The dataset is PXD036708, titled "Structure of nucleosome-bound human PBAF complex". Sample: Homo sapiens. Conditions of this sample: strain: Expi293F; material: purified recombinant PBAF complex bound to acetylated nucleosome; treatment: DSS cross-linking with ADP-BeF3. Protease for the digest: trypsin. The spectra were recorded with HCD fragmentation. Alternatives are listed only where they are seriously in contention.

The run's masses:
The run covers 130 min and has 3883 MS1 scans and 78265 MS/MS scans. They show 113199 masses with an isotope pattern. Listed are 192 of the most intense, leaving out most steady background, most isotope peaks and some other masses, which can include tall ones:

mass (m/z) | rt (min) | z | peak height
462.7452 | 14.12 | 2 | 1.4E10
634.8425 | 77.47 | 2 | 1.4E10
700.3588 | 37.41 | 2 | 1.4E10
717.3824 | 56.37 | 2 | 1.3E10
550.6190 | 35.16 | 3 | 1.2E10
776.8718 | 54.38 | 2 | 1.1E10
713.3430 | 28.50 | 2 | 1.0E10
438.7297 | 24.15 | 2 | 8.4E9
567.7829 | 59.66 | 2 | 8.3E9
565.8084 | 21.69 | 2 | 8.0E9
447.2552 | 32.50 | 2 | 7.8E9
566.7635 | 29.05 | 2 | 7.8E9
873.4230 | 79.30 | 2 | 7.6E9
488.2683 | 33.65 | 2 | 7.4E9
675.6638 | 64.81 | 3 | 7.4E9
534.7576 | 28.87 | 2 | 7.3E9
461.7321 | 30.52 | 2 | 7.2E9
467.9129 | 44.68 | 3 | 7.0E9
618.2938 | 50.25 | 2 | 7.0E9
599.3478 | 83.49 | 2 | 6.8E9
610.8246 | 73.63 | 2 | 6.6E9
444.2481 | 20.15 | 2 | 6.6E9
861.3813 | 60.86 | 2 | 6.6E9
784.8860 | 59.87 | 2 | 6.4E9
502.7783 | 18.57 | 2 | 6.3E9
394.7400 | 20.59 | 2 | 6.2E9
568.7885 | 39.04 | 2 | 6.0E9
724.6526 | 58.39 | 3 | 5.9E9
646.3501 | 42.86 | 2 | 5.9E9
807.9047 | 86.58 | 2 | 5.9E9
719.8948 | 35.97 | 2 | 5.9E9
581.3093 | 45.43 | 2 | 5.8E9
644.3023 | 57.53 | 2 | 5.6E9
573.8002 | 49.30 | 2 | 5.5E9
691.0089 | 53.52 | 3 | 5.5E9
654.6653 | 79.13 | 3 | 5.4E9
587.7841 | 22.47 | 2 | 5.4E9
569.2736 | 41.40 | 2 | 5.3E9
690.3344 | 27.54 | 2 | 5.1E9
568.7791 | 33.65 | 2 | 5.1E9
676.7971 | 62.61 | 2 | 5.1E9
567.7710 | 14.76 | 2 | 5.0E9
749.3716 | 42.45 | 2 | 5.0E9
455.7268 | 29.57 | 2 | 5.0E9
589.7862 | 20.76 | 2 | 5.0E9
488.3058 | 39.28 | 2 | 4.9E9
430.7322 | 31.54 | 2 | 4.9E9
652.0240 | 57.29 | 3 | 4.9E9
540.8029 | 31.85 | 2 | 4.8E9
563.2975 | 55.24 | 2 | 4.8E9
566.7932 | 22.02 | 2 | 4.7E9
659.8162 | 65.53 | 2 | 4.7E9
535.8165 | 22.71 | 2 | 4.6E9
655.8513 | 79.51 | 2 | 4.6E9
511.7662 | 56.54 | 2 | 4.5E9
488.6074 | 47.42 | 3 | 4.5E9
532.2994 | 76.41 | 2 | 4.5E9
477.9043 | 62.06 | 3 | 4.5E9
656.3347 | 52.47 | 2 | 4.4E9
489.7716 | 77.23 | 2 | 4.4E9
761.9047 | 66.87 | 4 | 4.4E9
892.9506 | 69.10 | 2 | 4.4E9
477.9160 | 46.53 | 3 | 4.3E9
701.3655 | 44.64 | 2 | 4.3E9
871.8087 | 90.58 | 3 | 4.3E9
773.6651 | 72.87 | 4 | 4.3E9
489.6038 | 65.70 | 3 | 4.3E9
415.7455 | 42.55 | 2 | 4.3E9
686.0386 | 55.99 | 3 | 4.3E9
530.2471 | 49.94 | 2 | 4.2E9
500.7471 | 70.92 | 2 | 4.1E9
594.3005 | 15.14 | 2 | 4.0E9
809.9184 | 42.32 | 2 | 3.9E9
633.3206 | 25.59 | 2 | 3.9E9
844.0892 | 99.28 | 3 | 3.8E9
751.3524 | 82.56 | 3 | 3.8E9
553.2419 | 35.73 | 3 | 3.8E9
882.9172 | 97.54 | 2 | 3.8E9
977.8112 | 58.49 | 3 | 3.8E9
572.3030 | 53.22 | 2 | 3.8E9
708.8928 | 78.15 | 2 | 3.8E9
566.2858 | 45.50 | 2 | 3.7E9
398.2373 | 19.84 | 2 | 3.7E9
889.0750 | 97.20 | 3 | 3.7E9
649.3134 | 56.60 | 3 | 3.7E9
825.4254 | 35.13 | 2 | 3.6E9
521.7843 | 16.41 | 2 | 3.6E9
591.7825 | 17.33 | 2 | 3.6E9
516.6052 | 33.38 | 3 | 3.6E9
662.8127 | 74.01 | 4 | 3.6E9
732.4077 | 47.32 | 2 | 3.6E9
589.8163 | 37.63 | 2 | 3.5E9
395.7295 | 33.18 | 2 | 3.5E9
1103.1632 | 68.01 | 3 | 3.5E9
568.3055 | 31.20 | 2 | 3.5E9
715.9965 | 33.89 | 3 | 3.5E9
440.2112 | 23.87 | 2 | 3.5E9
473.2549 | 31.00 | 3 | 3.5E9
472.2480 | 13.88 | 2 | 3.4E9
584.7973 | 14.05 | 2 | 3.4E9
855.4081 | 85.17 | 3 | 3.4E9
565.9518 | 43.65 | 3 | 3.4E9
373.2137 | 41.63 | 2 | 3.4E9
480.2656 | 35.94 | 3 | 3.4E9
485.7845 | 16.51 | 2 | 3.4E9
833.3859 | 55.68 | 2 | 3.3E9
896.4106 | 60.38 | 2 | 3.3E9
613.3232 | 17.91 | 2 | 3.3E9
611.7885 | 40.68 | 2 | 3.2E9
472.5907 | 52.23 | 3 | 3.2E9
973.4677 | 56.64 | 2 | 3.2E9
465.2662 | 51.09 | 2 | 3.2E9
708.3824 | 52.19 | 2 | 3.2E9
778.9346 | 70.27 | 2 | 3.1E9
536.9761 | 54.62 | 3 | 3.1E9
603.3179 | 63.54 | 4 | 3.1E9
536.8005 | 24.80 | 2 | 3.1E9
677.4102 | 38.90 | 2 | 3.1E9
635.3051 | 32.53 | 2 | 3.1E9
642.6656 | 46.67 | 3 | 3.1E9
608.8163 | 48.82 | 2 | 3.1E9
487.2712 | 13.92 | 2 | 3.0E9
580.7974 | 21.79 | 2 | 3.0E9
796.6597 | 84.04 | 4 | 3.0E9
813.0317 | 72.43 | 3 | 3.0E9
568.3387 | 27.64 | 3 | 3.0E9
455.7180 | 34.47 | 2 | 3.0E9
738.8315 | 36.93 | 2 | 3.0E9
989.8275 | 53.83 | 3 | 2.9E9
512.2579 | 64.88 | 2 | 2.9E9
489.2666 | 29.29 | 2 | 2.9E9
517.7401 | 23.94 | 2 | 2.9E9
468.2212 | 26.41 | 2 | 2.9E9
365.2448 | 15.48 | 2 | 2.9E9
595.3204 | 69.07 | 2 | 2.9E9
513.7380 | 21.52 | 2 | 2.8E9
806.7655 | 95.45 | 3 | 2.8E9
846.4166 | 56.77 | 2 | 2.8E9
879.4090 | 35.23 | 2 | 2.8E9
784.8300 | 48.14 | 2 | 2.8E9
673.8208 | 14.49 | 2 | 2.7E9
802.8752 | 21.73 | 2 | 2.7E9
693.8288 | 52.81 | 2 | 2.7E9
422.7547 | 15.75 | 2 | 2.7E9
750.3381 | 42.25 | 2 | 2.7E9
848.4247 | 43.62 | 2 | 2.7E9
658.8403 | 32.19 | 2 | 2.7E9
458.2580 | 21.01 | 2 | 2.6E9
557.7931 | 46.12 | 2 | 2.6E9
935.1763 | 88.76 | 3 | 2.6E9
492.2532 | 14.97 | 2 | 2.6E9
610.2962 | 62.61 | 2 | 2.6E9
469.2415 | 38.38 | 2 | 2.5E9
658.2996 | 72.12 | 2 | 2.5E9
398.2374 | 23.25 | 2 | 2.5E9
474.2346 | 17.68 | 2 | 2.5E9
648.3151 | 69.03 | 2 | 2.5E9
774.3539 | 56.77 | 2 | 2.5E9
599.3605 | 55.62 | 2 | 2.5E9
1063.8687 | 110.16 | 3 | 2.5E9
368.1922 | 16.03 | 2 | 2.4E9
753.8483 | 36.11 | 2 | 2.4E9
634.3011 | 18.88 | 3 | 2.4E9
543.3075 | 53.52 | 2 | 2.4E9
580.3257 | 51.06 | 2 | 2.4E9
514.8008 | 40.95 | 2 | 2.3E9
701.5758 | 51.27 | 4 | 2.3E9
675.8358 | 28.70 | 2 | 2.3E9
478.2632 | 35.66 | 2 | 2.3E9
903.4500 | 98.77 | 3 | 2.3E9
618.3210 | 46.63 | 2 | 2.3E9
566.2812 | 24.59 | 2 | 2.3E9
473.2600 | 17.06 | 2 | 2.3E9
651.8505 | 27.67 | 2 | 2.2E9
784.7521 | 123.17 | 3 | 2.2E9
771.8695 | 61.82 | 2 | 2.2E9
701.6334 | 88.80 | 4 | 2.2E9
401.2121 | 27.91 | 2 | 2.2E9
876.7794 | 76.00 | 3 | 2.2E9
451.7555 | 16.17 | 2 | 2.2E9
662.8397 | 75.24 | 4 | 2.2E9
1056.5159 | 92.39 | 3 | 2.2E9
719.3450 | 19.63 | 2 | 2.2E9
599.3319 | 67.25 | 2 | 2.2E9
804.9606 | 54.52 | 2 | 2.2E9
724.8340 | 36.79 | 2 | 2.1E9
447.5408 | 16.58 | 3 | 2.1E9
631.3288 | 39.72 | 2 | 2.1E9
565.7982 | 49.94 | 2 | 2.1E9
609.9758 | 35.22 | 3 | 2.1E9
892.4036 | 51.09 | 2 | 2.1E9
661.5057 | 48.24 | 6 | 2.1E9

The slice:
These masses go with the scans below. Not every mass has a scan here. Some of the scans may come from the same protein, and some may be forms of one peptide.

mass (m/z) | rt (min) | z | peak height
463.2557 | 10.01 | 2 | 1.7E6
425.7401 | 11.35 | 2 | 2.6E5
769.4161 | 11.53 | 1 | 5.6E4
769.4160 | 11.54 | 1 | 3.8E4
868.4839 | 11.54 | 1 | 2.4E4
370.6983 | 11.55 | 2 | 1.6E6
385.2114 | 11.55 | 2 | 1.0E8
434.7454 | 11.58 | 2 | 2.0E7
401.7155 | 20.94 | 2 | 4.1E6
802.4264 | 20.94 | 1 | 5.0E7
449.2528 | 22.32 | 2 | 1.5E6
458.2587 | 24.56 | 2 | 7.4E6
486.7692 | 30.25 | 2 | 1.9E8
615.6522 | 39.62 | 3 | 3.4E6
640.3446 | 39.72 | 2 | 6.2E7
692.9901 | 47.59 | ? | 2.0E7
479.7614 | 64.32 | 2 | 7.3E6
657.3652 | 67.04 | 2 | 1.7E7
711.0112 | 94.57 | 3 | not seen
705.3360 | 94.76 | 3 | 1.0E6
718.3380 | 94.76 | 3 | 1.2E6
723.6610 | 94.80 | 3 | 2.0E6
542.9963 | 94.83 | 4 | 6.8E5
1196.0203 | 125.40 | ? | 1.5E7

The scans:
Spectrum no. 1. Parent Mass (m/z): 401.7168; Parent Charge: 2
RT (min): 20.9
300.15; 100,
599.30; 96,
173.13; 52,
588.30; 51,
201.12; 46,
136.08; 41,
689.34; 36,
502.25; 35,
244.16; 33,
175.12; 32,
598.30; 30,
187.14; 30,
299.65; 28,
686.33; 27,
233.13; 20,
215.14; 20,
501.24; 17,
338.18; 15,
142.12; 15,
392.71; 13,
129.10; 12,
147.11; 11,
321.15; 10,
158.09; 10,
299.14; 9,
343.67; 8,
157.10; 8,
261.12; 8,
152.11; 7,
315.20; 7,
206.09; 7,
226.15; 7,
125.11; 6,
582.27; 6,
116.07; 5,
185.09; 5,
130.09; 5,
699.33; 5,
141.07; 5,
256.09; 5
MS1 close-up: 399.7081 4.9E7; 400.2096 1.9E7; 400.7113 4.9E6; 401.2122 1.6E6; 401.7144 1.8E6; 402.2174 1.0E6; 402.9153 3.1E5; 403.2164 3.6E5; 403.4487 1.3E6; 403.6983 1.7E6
Annotation: 147.11: y1, 244.16: y2, 315.20: y3, 588.30: y6, 689.34: y7, 215.14: b2, 129.10: y1-18, 130.09: y1-17, 226.15: y2-18, 187.14: a2, 392.71: precursor-18(2+)
Candidate sequences:
* LTGTDAPK (very high, 99%)

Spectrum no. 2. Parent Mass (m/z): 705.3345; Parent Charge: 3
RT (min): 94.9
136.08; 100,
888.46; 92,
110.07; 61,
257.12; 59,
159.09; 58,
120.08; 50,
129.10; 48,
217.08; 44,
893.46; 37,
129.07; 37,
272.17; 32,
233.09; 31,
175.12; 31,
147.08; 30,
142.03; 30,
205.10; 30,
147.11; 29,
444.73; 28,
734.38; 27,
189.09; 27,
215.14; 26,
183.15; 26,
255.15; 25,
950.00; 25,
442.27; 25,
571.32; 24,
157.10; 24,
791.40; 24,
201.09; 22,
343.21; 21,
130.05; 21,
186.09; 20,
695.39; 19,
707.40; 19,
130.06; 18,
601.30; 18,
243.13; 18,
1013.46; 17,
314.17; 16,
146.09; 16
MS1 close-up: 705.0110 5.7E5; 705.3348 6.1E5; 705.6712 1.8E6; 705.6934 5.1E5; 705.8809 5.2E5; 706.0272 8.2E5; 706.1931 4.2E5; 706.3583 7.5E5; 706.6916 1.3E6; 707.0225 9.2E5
Annotation: 175.12: y1, 272.17: y2, 343.21: y3, 442.27: y4, 571.32: y5, 734.38: y6, 791.40: y7, 888.46: y8, 444.73: y8(2+), 129.07: b2, 257.12: b3, 255.15: y2-17, 186.09: internal GQ, 201.09: internal EA, 215.14: internal LE-28, 243.13: internal LE, 314.17: internal LEA, 136.08: imm Y, 159.09: imm W
Candidate sequences:
* AGQLEAWLEMN(-nh3)PGYEVAPR (moderate, 65%)

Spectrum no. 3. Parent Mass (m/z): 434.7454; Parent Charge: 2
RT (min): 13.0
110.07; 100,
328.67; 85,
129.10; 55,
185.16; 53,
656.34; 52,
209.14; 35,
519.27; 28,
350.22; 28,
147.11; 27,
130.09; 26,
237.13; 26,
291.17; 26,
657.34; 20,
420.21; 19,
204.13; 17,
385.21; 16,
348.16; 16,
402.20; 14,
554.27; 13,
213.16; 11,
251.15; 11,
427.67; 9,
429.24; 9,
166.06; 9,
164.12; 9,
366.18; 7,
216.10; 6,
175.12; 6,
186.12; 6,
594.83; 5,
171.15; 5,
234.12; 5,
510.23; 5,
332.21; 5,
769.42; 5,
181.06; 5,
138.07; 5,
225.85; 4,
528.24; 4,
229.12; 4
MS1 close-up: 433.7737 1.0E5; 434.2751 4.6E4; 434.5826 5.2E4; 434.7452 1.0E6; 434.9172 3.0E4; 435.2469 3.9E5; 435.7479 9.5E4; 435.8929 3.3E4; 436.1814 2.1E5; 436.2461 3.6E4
Annotation: 147.11: y1, 204.13: y2, 291.17: y3, 420.21: y4, 519.27: y5, 328.67: y6(2+), 769.42: y7, 385.21: y7(2+), 213.16: b2, 350.22: b3, 129.10: y1-18, 130.09: y1-17, 186.12: y2-18, 402.20: y4-18, 332.21: b3-18, 185.16: a2, 209.14: internal HV-28, 229.12: internal VE, 237.13: internal HV, 251.15: internal IH, 348.16: internal HVE-18, 366.18: internal HVE, 110.07: imm H
Candidate sequences:
* VIHVESGK (very high, 99%)

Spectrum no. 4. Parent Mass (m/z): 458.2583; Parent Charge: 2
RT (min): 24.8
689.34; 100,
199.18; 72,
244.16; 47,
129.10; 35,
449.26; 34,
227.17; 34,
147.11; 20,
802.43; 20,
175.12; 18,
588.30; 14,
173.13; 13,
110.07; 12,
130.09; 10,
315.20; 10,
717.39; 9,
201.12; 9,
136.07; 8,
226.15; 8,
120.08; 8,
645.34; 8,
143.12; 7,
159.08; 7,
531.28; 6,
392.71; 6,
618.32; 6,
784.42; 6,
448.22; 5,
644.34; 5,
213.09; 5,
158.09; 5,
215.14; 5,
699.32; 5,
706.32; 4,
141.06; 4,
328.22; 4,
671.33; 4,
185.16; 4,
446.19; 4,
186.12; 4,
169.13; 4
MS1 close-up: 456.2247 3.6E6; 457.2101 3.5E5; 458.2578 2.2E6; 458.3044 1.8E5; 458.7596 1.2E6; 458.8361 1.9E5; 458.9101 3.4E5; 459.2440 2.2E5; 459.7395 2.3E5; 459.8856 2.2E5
Against scan 1, the neutral mass is about 113.08 Da heavier. Shared peaks include scan 1's y1, y2, y3, y6 and y7. Moved by the same mass: that scan's b2 to 328.22 (b3 here).
Annotation: 147.11: y1, 244.16: y2, 315.20: y3, 531.28: y5, 588.30: y6, 689.34: y7, 802.43: y8, 227.17: b2, 328.22: b3, 129.10: y1-18, 130.09: y1-17, 226.15: y2-18, 671.33: y7-18, 784.42: y8-18, 392.71: y8-18(2+), 199.18: a2, 449.26: precursor-18(2+), 141.06: internal TG-18, 159.08: internal TG, 215.14: internal LT
Candidate sequences:
* ILTGTDAPK (very high, 99%)

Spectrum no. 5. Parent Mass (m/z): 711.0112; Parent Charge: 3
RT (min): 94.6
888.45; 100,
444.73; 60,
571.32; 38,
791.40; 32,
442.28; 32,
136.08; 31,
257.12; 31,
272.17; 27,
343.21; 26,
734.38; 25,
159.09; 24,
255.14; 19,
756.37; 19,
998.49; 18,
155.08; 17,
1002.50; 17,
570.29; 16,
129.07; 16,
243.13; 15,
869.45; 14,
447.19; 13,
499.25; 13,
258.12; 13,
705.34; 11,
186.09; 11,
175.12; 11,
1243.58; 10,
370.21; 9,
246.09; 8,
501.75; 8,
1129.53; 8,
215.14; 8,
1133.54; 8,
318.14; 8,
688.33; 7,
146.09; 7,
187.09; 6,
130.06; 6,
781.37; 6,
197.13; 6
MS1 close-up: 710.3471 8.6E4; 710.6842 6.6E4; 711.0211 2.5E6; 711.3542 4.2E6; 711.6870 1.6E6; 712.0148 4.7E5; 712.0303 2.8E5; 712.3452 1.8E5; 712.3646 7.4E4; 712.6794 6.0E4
Annotation: 175.12: y1, 272.17: y2, 343.21: y3, 442.28: y4, 571.32: y5, 734.38: y6, 791.40: y7, 888.45: y8, 444.73: y8(2+), 1002.50: y9, 501.75: y9(2+), 1133.54: y10, 688.33: y12(2+), 781.37: y13(2+), 129.07: b2, 257.12: b3, 370.21: b4, 499.25: b5, 570.29: b6, 756.37: b7, 869.45: b8, 998.49: b9, 1129.53: b10, 1243.58: b11, 255.14: y2-17, 705.34: precursor-17(3+), 155.08: internal PG, 186.09: internal GQ, 215.14: internal LE-28, 243.13: internal LE, 246.09: internal MN, 258.12: internal AW, 318.14: internal PGY, 447.19: internal PGYE, 136.08: imm Y, 159.09: imm W
Candidate sequences:
* AGQLEAWLEMNPGYEVAPR (very high, 99%)

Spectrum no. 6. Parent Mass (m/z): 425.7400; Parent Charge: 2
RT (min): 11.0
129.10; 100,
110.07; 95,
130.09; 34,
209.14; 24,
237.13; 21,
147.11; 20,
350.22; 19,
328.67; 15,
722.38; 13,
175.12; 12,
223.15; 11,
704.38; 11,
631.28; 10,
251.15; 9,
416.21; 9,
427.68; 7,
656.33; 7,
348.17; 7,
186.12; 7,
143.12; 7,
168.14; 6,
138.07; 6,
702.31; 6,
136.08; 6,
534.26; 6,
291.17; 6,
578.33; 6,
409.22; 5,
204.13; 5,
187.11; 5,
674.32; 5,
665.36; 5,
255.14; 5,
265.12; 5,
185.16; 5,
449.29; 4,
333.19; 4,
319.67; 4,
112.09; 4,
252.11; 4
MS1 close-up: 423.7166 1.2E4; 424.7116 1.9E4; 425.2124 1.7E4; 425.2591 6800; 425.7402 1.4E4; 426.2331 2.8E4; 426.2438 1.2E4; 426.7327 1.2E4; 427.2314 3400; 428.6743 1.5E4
Annotation: no assignments
Candidate sequences: unassigned

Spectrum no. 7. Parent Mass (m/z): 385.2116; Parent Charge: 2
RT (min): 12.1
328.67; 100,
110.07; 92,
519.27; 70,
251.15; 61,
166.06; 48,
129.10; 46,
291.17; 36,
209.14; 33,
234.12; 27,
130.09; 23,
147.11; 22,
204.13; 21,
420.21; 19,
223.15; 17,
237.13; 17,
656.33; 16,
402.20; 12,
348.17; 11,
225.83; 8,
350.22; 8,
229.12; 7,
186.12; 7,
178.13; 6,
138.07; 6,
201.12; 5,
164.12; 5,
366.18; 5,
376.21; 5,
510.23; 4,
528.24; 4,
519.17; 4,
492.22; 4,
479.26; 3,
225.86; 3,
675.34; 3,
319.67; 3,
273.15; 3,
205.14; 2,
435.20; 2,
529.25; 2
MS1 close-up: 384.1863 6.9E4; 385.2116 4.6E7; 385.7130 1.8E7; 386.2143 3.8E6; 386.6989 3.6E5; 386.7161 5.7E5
Against scan 3, this peptide measures about 99.07 Da lighter. The two peak together, so the shorter may have broken off the longer in the ion source. Shared peaks include scan 3's y1, y2, y3, y4, y5 and y6(2+). Moved by the same mass: that scan's b3 to 251.15 (b2 here).
Annotation: 147.11: y1, 204.13: y2, 291.17: y3, 420.21: y4, 519.27: y5, 656.33: y6, 328.67: y6(2+), 251.15: b2, 350.22: b3, 479.26: b4, 129.10: y1-18, 130.09: y1-17, 186.12: y2-18, 273.15: y3-18, 402.20: y4-18, 319.67: y6-18(2+), 223.15: a2, 376.21: precursor-18(2+), 201.12: internal VE-28, 209.14: internal HV-28, 229.12: internal VE, 237.13: internal HV, 348.17: internal HVE-18, 366.18: internal HVE, 110.07: imm H
Candidate sequences:
* IHVESGK (very high, 99%)

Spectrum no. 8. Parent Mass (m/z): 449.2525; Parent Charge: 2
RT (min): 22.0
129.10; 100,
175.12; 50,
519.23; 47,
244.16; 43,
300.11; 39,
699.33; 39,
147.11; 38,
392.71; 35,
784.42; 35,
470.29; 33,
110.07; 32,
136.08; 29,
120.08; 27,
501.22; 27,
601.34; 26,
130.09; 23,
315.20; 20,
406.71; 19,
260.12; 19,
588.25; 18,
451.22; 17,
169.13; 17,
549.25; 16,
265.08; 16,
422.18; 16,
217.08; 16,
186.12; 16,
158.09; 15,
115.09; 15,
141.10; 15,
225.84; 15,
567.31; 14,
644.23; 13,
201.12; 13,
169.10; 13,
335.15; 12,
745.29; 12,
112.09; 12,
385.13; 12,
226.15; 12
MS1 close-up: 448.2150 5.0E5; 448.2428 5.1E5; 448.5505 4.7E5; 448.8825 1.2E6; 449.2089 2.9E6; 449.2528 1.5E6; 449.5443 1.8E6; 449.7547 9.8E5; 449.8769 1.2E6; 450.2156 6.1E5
Annotation: 147.11: y1, 244.16: y2, 315.20: y3, 784.42: y8, 392.71: y8(2+), 129.10: y1-18, 130.09: y1-17, 226.15: y2-18
Candidate sequences:
* ILTGTD(-h2o)APK (very low, 35%)
* ILT(-h2o)GTDAPK (very low, 25%)
* ILTGT(-h2o)DAPK (very low, 25%)

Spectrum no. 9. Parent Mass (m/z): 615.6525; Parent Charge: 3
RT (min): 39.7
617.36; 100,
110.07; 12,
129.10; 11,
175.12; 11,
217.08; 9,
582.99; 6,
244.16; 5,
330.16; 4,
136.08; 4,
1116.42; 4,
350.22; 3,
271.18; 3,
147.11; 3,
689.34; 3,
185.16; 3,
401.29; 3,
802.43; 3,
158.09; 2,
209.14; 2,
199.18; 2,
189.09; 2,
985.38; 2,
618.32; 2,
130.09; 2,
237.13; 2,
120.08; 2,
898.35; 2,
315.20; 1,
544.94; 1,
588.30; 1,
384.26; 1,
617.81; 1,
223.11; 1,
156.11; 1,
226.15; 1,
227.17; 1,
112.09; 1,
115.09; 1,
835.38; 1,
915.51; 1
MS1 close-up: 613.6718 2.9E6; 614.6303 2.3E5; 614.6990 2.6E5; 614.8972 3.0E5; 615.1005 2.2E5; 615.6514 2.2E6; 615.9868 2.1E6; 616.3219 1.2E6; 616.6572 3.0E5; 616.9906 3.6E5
Compared with scan 4, the neutral mass is about 929.43 Da heavier. Recurring here: that scan's y1, y2, y3, y6, y7 and y8.
Annotation: 147.11: y1, 244.16: y2, 315.20: y3, 588.30: y6, 689.34: y7, 802.43: y8, 915.51: y9, 544.94: y15(3+), 350.22: b3, 129.10: y1-18, 130.09: y1-17, 226.15: y2-18, 185.16: a2, 582.99: precursor-98(3+), 110.07: imm H
Candidate sequences:
* VIHVES(ph)GKILTGTDAPK (high, 90%)

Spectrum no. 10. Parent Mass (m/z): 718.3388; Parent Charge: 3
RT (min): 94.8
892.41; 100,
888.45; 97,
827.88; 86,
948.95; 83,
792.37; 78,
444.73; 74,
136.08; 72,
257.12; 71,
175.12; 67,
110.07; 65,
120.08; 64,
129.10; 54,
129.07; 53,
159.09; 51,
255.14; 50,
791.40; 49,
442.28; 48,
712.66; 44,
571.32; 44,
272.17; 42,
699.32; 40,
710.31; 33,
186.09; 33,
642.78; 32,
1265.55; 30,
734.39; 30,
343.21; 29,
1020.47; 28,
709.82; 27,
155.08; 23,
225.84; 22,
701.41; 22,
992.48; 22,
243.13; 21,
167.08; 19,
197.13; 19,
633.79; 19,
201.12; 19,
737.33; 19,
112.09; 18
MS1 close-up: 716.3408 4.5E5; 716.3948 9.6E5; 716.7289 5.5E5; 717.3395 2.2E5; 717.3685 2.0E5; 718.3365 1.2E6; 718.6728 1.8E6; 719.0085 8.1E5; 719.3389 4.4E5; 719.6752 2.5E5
Compared with scan 5, this peptide measures about 21.98 Da heavier. Recurring here: scan 5's y2, y3, y4, y5, y6, y7, y8 and y8(2+). Moved by the same mass, divided by the ion's charge: scan 5's b9 to 1020.47, b11 to 1265.55, y12(2+) to 699.32, y13(2+) to 792.37.
Annotation: 175.12: y1, 272.17: y2, 343.21: y3, 442.28: y4, 571.32: y5, 734.39: y6, 791.40: y7, 888.45: y8, 444.73: y8(2+), 642.78: y11(2+), 699.32: y12(2+), 792.37: y13(2+), 827.88: y14(2+), 892.41: y15(2+), 948.95: y16(2+), 129.07: b2, 257.12: b3, 1020.47: b9, 1265.55: b11, 255.14: y2-17, 992.48: a9, 712.66: precursor-17(3+), 155.08: internal PG, 186.09: internal GQ, 243.13: internal LE, 112.09: imm R-17, 136.08: imm Y, 159.09: imm W
Candidate sequences:
* AGQLEAWLEMNPGYEVAPR and a sodium ion in place of a proton (+21.982 Da), position not fixed by the fragments (high, 90%)

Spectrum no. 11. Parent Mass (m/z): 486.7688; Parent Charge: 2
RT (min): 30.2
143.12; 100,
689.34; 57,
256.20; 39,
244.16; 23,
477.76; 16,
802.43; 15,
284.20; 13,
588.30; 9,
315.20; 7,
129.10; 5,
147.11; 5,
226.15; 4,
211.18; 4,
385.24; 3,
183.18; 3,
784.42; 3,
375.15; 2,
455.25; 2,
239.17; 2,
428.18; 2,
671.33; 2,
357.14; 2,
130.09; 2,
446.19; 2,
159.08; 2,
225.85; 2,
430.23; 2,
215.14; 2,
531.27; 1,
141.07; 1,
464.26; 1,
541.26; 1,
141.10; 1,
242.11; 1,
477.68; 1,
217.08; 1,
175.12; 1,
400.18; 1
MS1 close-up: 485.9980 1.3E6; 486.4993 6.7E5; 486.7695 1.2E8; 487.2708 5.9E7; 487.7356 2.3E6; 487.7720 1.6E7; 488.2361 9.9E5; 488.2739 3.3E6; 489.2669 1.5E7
Against scan 4, the neutral mass is about 57.02 Da heavier. The peaks in common include that scan's y1, y2, y3, y5, y6, y7 and y8. Shifted by that mass: scan 4's b2 to 284.20, b3 to 385.24.
Annotation: 147.11: y1, 244.16: y2, 315.20: y3, 430.23: y4, 531.27: y5, 588.30: y6, 689.34: y7, 802.43: y8, 284.20: b2, 385.24: b3, 129.10: y1-18, 130.09: y1-17, 226.15: y2-18, 671.33: y7-18, 784.42: y8-18, 143.12: a1, 256.20: a2, 477.76: precursor-18(2+), 141.07: internal TG-18, 159.08: internal TG, 215.14: internal LT, 217.08: internal TD, 375.15: internal TGTD
Candidate sequences:
* (cam)-ILTGTDAPK (high, 85%)

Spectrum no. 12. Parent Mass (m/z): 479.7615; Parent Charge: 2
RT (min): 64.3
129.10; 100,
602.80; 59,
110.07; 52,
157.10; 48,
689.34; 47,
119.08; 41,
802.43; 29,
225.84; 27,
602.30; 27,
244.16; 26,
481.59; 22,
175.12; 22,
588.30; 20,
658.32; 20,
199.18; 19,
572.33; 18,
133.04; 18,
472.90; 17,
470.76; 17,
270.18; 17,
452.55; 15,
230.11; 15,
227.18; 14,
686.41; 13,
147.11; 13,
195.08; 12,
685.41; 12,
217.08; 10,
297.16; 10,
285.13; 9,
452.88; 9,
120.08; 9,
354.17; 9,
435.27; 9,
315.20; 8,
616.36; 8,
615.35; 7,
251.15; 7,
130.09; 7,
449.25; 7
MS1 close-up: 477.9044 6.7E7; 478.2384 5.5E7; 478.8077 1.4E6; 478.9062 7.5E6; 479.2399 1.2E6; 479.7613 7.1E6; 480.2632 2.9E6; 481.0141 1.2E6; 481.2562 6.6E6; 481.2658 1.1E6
Compared with scan 11, this peptide measures about 14.01 Da lighter. Shared peaks include scan 11's y1, y2, y3, y6, y7 and y8. Moved by the same mass: scan 11's b2 to 270.18.
Annotation: 147.11: y1, 244.16: y2, 315.20: y3, 588.30: y6, 689.34: y7, 802.43: y8, 157.10: b1, 270.18: b2, 130.09: y1-17, 129.10: a1, 470.76: precursor-18(2+)
Candidate sequences:
* (carb)-ILTGTDAPK (high, 90%)

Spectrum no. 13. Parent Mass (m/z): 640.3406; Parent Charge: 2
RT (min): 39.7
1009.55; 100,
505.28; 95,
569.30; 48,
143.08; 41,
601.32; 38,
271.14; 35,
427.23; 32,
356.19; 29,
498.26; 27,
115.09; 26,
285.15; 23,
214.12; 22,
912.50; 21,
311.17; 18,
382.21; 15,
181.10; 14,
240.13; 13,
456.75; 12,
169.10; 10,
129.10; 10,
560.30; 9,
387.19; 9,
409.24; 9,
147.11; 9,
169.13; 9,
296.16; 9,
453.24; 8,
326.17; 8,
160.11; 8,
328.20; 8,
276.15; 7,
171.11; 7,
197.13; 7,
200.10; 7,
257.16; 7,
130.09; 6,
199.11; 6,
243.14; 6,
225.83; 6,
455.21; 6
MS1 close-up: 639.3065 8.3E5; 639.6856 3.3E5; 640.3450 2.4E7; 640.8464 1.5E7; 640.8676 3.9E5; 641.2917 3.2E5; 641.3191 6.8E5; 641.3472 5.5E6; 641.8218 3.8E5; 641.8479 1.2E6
Annotation: 147.11: y1, 276.15: y2, 601.32: y5, 912.50: y8, 456.75: y8(2+), 1009.55: y9, 505.28: y9(2+), 143.08: b2, 271.14: b3, 129.10: y1-18, 130.09: y1-17, 387.19: y3-18, 560.30: y10-18(2+), 115.09: a2, 243.14: a3, 169.13: internal PV-28, 171.11: internal PT-28, 181.10: internal PT-18, 197.13: internal PV, 199.11: internal PT, 200.10: internal AQ, 296.16: internal PPT, 326.17: internal PVE, 409.24: internal PPTL, 455.21: internal PVEE
Candidate sequences:
* AAQPPTLPVEEK (high, 90%)

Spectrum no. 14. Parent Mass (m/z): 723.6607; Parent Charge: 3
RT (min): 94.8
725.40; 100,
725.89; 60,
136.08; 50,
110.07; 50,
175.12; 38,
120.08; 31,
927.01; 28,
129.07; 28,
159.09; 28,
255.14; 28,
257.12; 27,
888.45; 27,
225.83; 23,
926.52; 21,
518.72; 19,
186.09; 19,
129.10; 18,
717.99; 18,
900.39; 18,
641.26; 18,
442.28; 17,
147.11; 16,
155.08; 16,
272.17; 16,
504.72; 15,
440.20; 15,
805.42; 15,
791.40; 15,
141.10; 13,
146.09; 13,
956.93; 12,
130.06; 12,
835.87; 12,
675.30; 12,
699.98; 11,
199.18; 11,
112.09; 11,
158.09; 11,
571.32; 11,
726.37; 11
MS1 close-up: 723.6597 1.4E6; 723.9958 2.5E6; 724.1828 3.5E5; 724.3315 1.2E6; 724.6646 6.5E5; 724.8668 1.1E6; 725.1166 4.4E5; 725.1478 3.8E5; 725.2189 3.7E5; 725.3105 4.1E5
Against scan 5, this peptide measures about 37.95 Da heavier. Recurring here: scan 5's b2, b3, y1, y2, y4, y5, y7 and y8.
Annotation: 175.12: y1, 272.17: y2, 442.28: y4, 571.32: y5, 791.40: y7, 888.45: y8, 835.87: y14(2+), 900.39: y15(2+), 956.93: y16(2+), 699.98: y18(3+), 129.07: b2, 257.12: b3, 158.09: y1-17, 255.14: y2-17, 717.99: precursor-17(3+), 112.09: imm R-17, 136.08: imm Y, 159.09: imm W
Candidate sequences:
* AGQLEAWLEMNPGYEVAPR and a calcium ion in place of two protons (+37.947 Da), position not fixed by the fragments (high, 90%)

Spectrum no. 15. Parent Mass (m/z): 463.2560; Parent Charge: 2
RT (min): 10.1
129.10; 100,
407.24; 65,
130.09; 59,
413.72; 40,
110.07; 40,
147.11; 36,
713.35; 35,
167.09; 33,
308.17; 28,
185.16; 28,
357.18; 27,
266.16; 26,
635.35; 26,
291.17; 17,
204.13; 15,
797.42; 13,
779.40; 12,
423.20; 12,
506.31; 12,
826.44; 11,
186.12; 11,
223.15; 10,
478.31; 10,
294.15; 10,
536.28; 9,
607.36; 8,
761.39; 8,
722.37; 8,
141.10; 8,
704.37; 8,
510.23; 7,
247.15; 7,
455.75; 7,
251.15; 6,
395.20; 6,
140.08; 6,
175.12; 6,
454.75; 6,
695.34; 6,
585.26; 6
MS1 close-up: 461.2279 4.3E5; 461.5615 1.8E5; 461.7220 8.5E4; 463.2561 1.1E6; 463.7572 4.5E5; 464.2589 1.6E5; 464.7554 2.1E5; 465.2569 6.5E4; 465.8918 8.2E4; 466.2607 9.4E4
Against scan 3, the neutral mass is about 57.02 Da heavier. The peaks in common include scan 3's y1, y2 and y3. Moved by the same mass, divided by the ion's charge: that scan's b3 to 407.24, y6(2+) to 357.18, y7 to 826.44, y7(2+) to 413.72.
Annotation: 147.11: y1, 204.13: y2, 291.17: y3, 713.35: y6, 357.18: y6(2+), 826.44: y7, 413.72: y7(2+), 407.24: b3, 506.31: b4, 635.35: b5, 722.37: b6, 779.40: b7, 129.10: y1-18, 130.09: y1-17, 186.12: y2-18, 695.34: y6-18, 704.37: b6-18, 761.39: b7-18, 185.16: a2, 478.31: a4, 454.75: precursor-17(2+), 266.16: internal H(cam)V-28, 294.15: internal H(cam)V, 308.17: internal IH(cam), 423.20: internal H(cam)VE, 510.23: internal H(cam)VES, 536.28: internal IH(cam)VE, 110.07: imm H
Candidate sequences:
* VIH(cam)VESGK (high, 90%)

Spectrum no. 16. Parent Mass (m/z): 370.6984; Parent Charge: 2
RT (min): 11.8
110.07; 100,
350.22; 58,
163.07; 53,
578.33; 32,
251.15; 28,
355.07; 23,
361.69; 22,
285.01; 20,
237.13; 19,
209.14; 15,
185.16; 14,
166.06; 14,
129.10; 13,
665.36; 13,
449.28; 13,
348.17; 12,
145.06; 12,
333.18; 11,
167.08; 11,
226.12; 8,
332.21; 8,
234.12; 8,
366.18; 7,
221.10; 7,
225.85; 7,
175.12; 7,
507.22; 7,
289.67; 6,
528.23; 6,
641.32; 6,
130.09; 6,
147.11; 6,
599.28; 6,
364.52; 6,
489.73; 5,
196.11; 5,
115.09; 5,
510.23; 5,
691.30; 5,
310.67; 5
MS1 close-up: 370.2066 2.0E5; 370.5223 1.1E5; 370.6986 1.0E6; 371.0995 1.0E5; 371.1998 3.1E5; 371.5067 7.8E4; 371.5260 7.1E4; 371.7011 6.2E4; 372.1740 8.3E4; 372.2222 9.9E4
Against scan 3, this peptide measures about 128.09 Da lighter. The two peak together, so the shorter may have broken off the longer in the ion source. Recurring here: that scan's b3. Moved by the same mass: scan 3's y3 to 163.07 (y2 here), y7 to 641.32 (y6 here).
Annotation: 163.07: y2, 528.23: y5, 641.32: y6, 350.22: b3, 449.28: b4, 578.33: b5, 289.67: b5(2+), 665.36: b6, 333.18: b6(2+), 145.06: y2-18, 510.23: y5-18, 332.21: b3-18, 185.16: a2, 361.69: precursor-18(2+), 209.14: internal HV-28, 237.13: internal HV, 251.15: internal IH, 348.17: internal HVE-18, 366.18: internal HVE, 110.07: imm H
Candidate sequences:
* VIHVESG (very high, 99%)

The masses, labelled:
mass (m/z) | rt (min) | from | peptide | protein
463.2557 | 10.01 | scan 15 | VIH(cam)VESGK | SMARCA4
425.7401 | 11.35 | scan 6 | unlabelled | -
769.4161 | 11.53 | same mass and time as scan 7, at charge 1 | IHVESGK | SMARCA4
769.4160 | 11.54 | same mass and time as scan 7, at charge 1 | IHVESGK | SMARCA4
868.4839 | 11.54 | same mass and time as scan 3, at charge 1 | VIHVESGK | SMARCA4
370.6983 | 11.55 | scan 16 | VIHVESG | SMARCA4
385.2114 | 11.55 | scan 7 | IHVESGK | SMARCA4
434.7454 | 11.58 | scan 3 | VIHVESGK | SMARCA4
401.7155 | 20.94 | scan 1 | LTGTDAPK | SMARCA4
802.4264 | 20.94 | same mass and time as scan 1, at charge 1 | LTGTDAPK | SMARCA4
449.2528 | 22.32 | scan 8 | ILTGTD(-h2o)APK (site uncertain) | SMARCA4
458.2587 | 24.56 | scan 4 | ILTGTDAPK | SMARCA4
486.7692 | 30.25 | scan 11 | (cam)-ILTGTDAPK | SMARCA4
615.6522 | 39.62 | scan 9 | VIHVES(ph)GKILTGTDAPK | SMARCA4
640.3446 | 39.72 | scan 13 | AAQPPTLPVEEK | SMARCA4
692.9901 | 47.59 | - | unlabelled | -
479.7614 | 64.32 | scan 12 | (carb)-ILTGTDAPK | SMARCA4
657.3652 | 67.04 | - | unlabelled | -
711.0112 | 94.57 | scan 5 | AGQLEAWLEMNPGYEVAPR | SMARCA4
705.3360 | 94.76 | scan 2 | AGQLEAWLEMN(-nh3)PGYEVAPR (uncertain) | SMARCA4, if the peptide is right
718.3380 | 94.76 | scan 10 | AGQLEAWLEMNPGYEVAPR with a sodium ion in place of a proton (+21.982 Da); the site is not settled | SMARCA4
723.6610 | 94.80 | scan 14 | AGQLEAWLEMNPGYEVAPR with a calcium ion in place of two protons (+37.947 Da) (unlocalised) | SMARCA4
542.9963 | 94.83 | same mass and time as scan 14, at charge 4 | AGQLEAWLEMNPGYEVAPR plus a calcium ion in place of two protons (+37.947 Da), site not determined | SMARCA4
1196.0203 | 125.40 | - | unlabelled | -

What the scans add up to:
- Scans 1, 3, 4, 5, 7, 8, 9, 10, 11, 12, 13, 14, 15 and 16: 8 peptides of SWI/SNF-related matrix-associated actin-dependent regulator of chromatin subfamily A member 4 (SMARCA4, P51532). These scans cover residues 619-654 and 676-687 of its 1647 residues. Scan 2 may belong here too.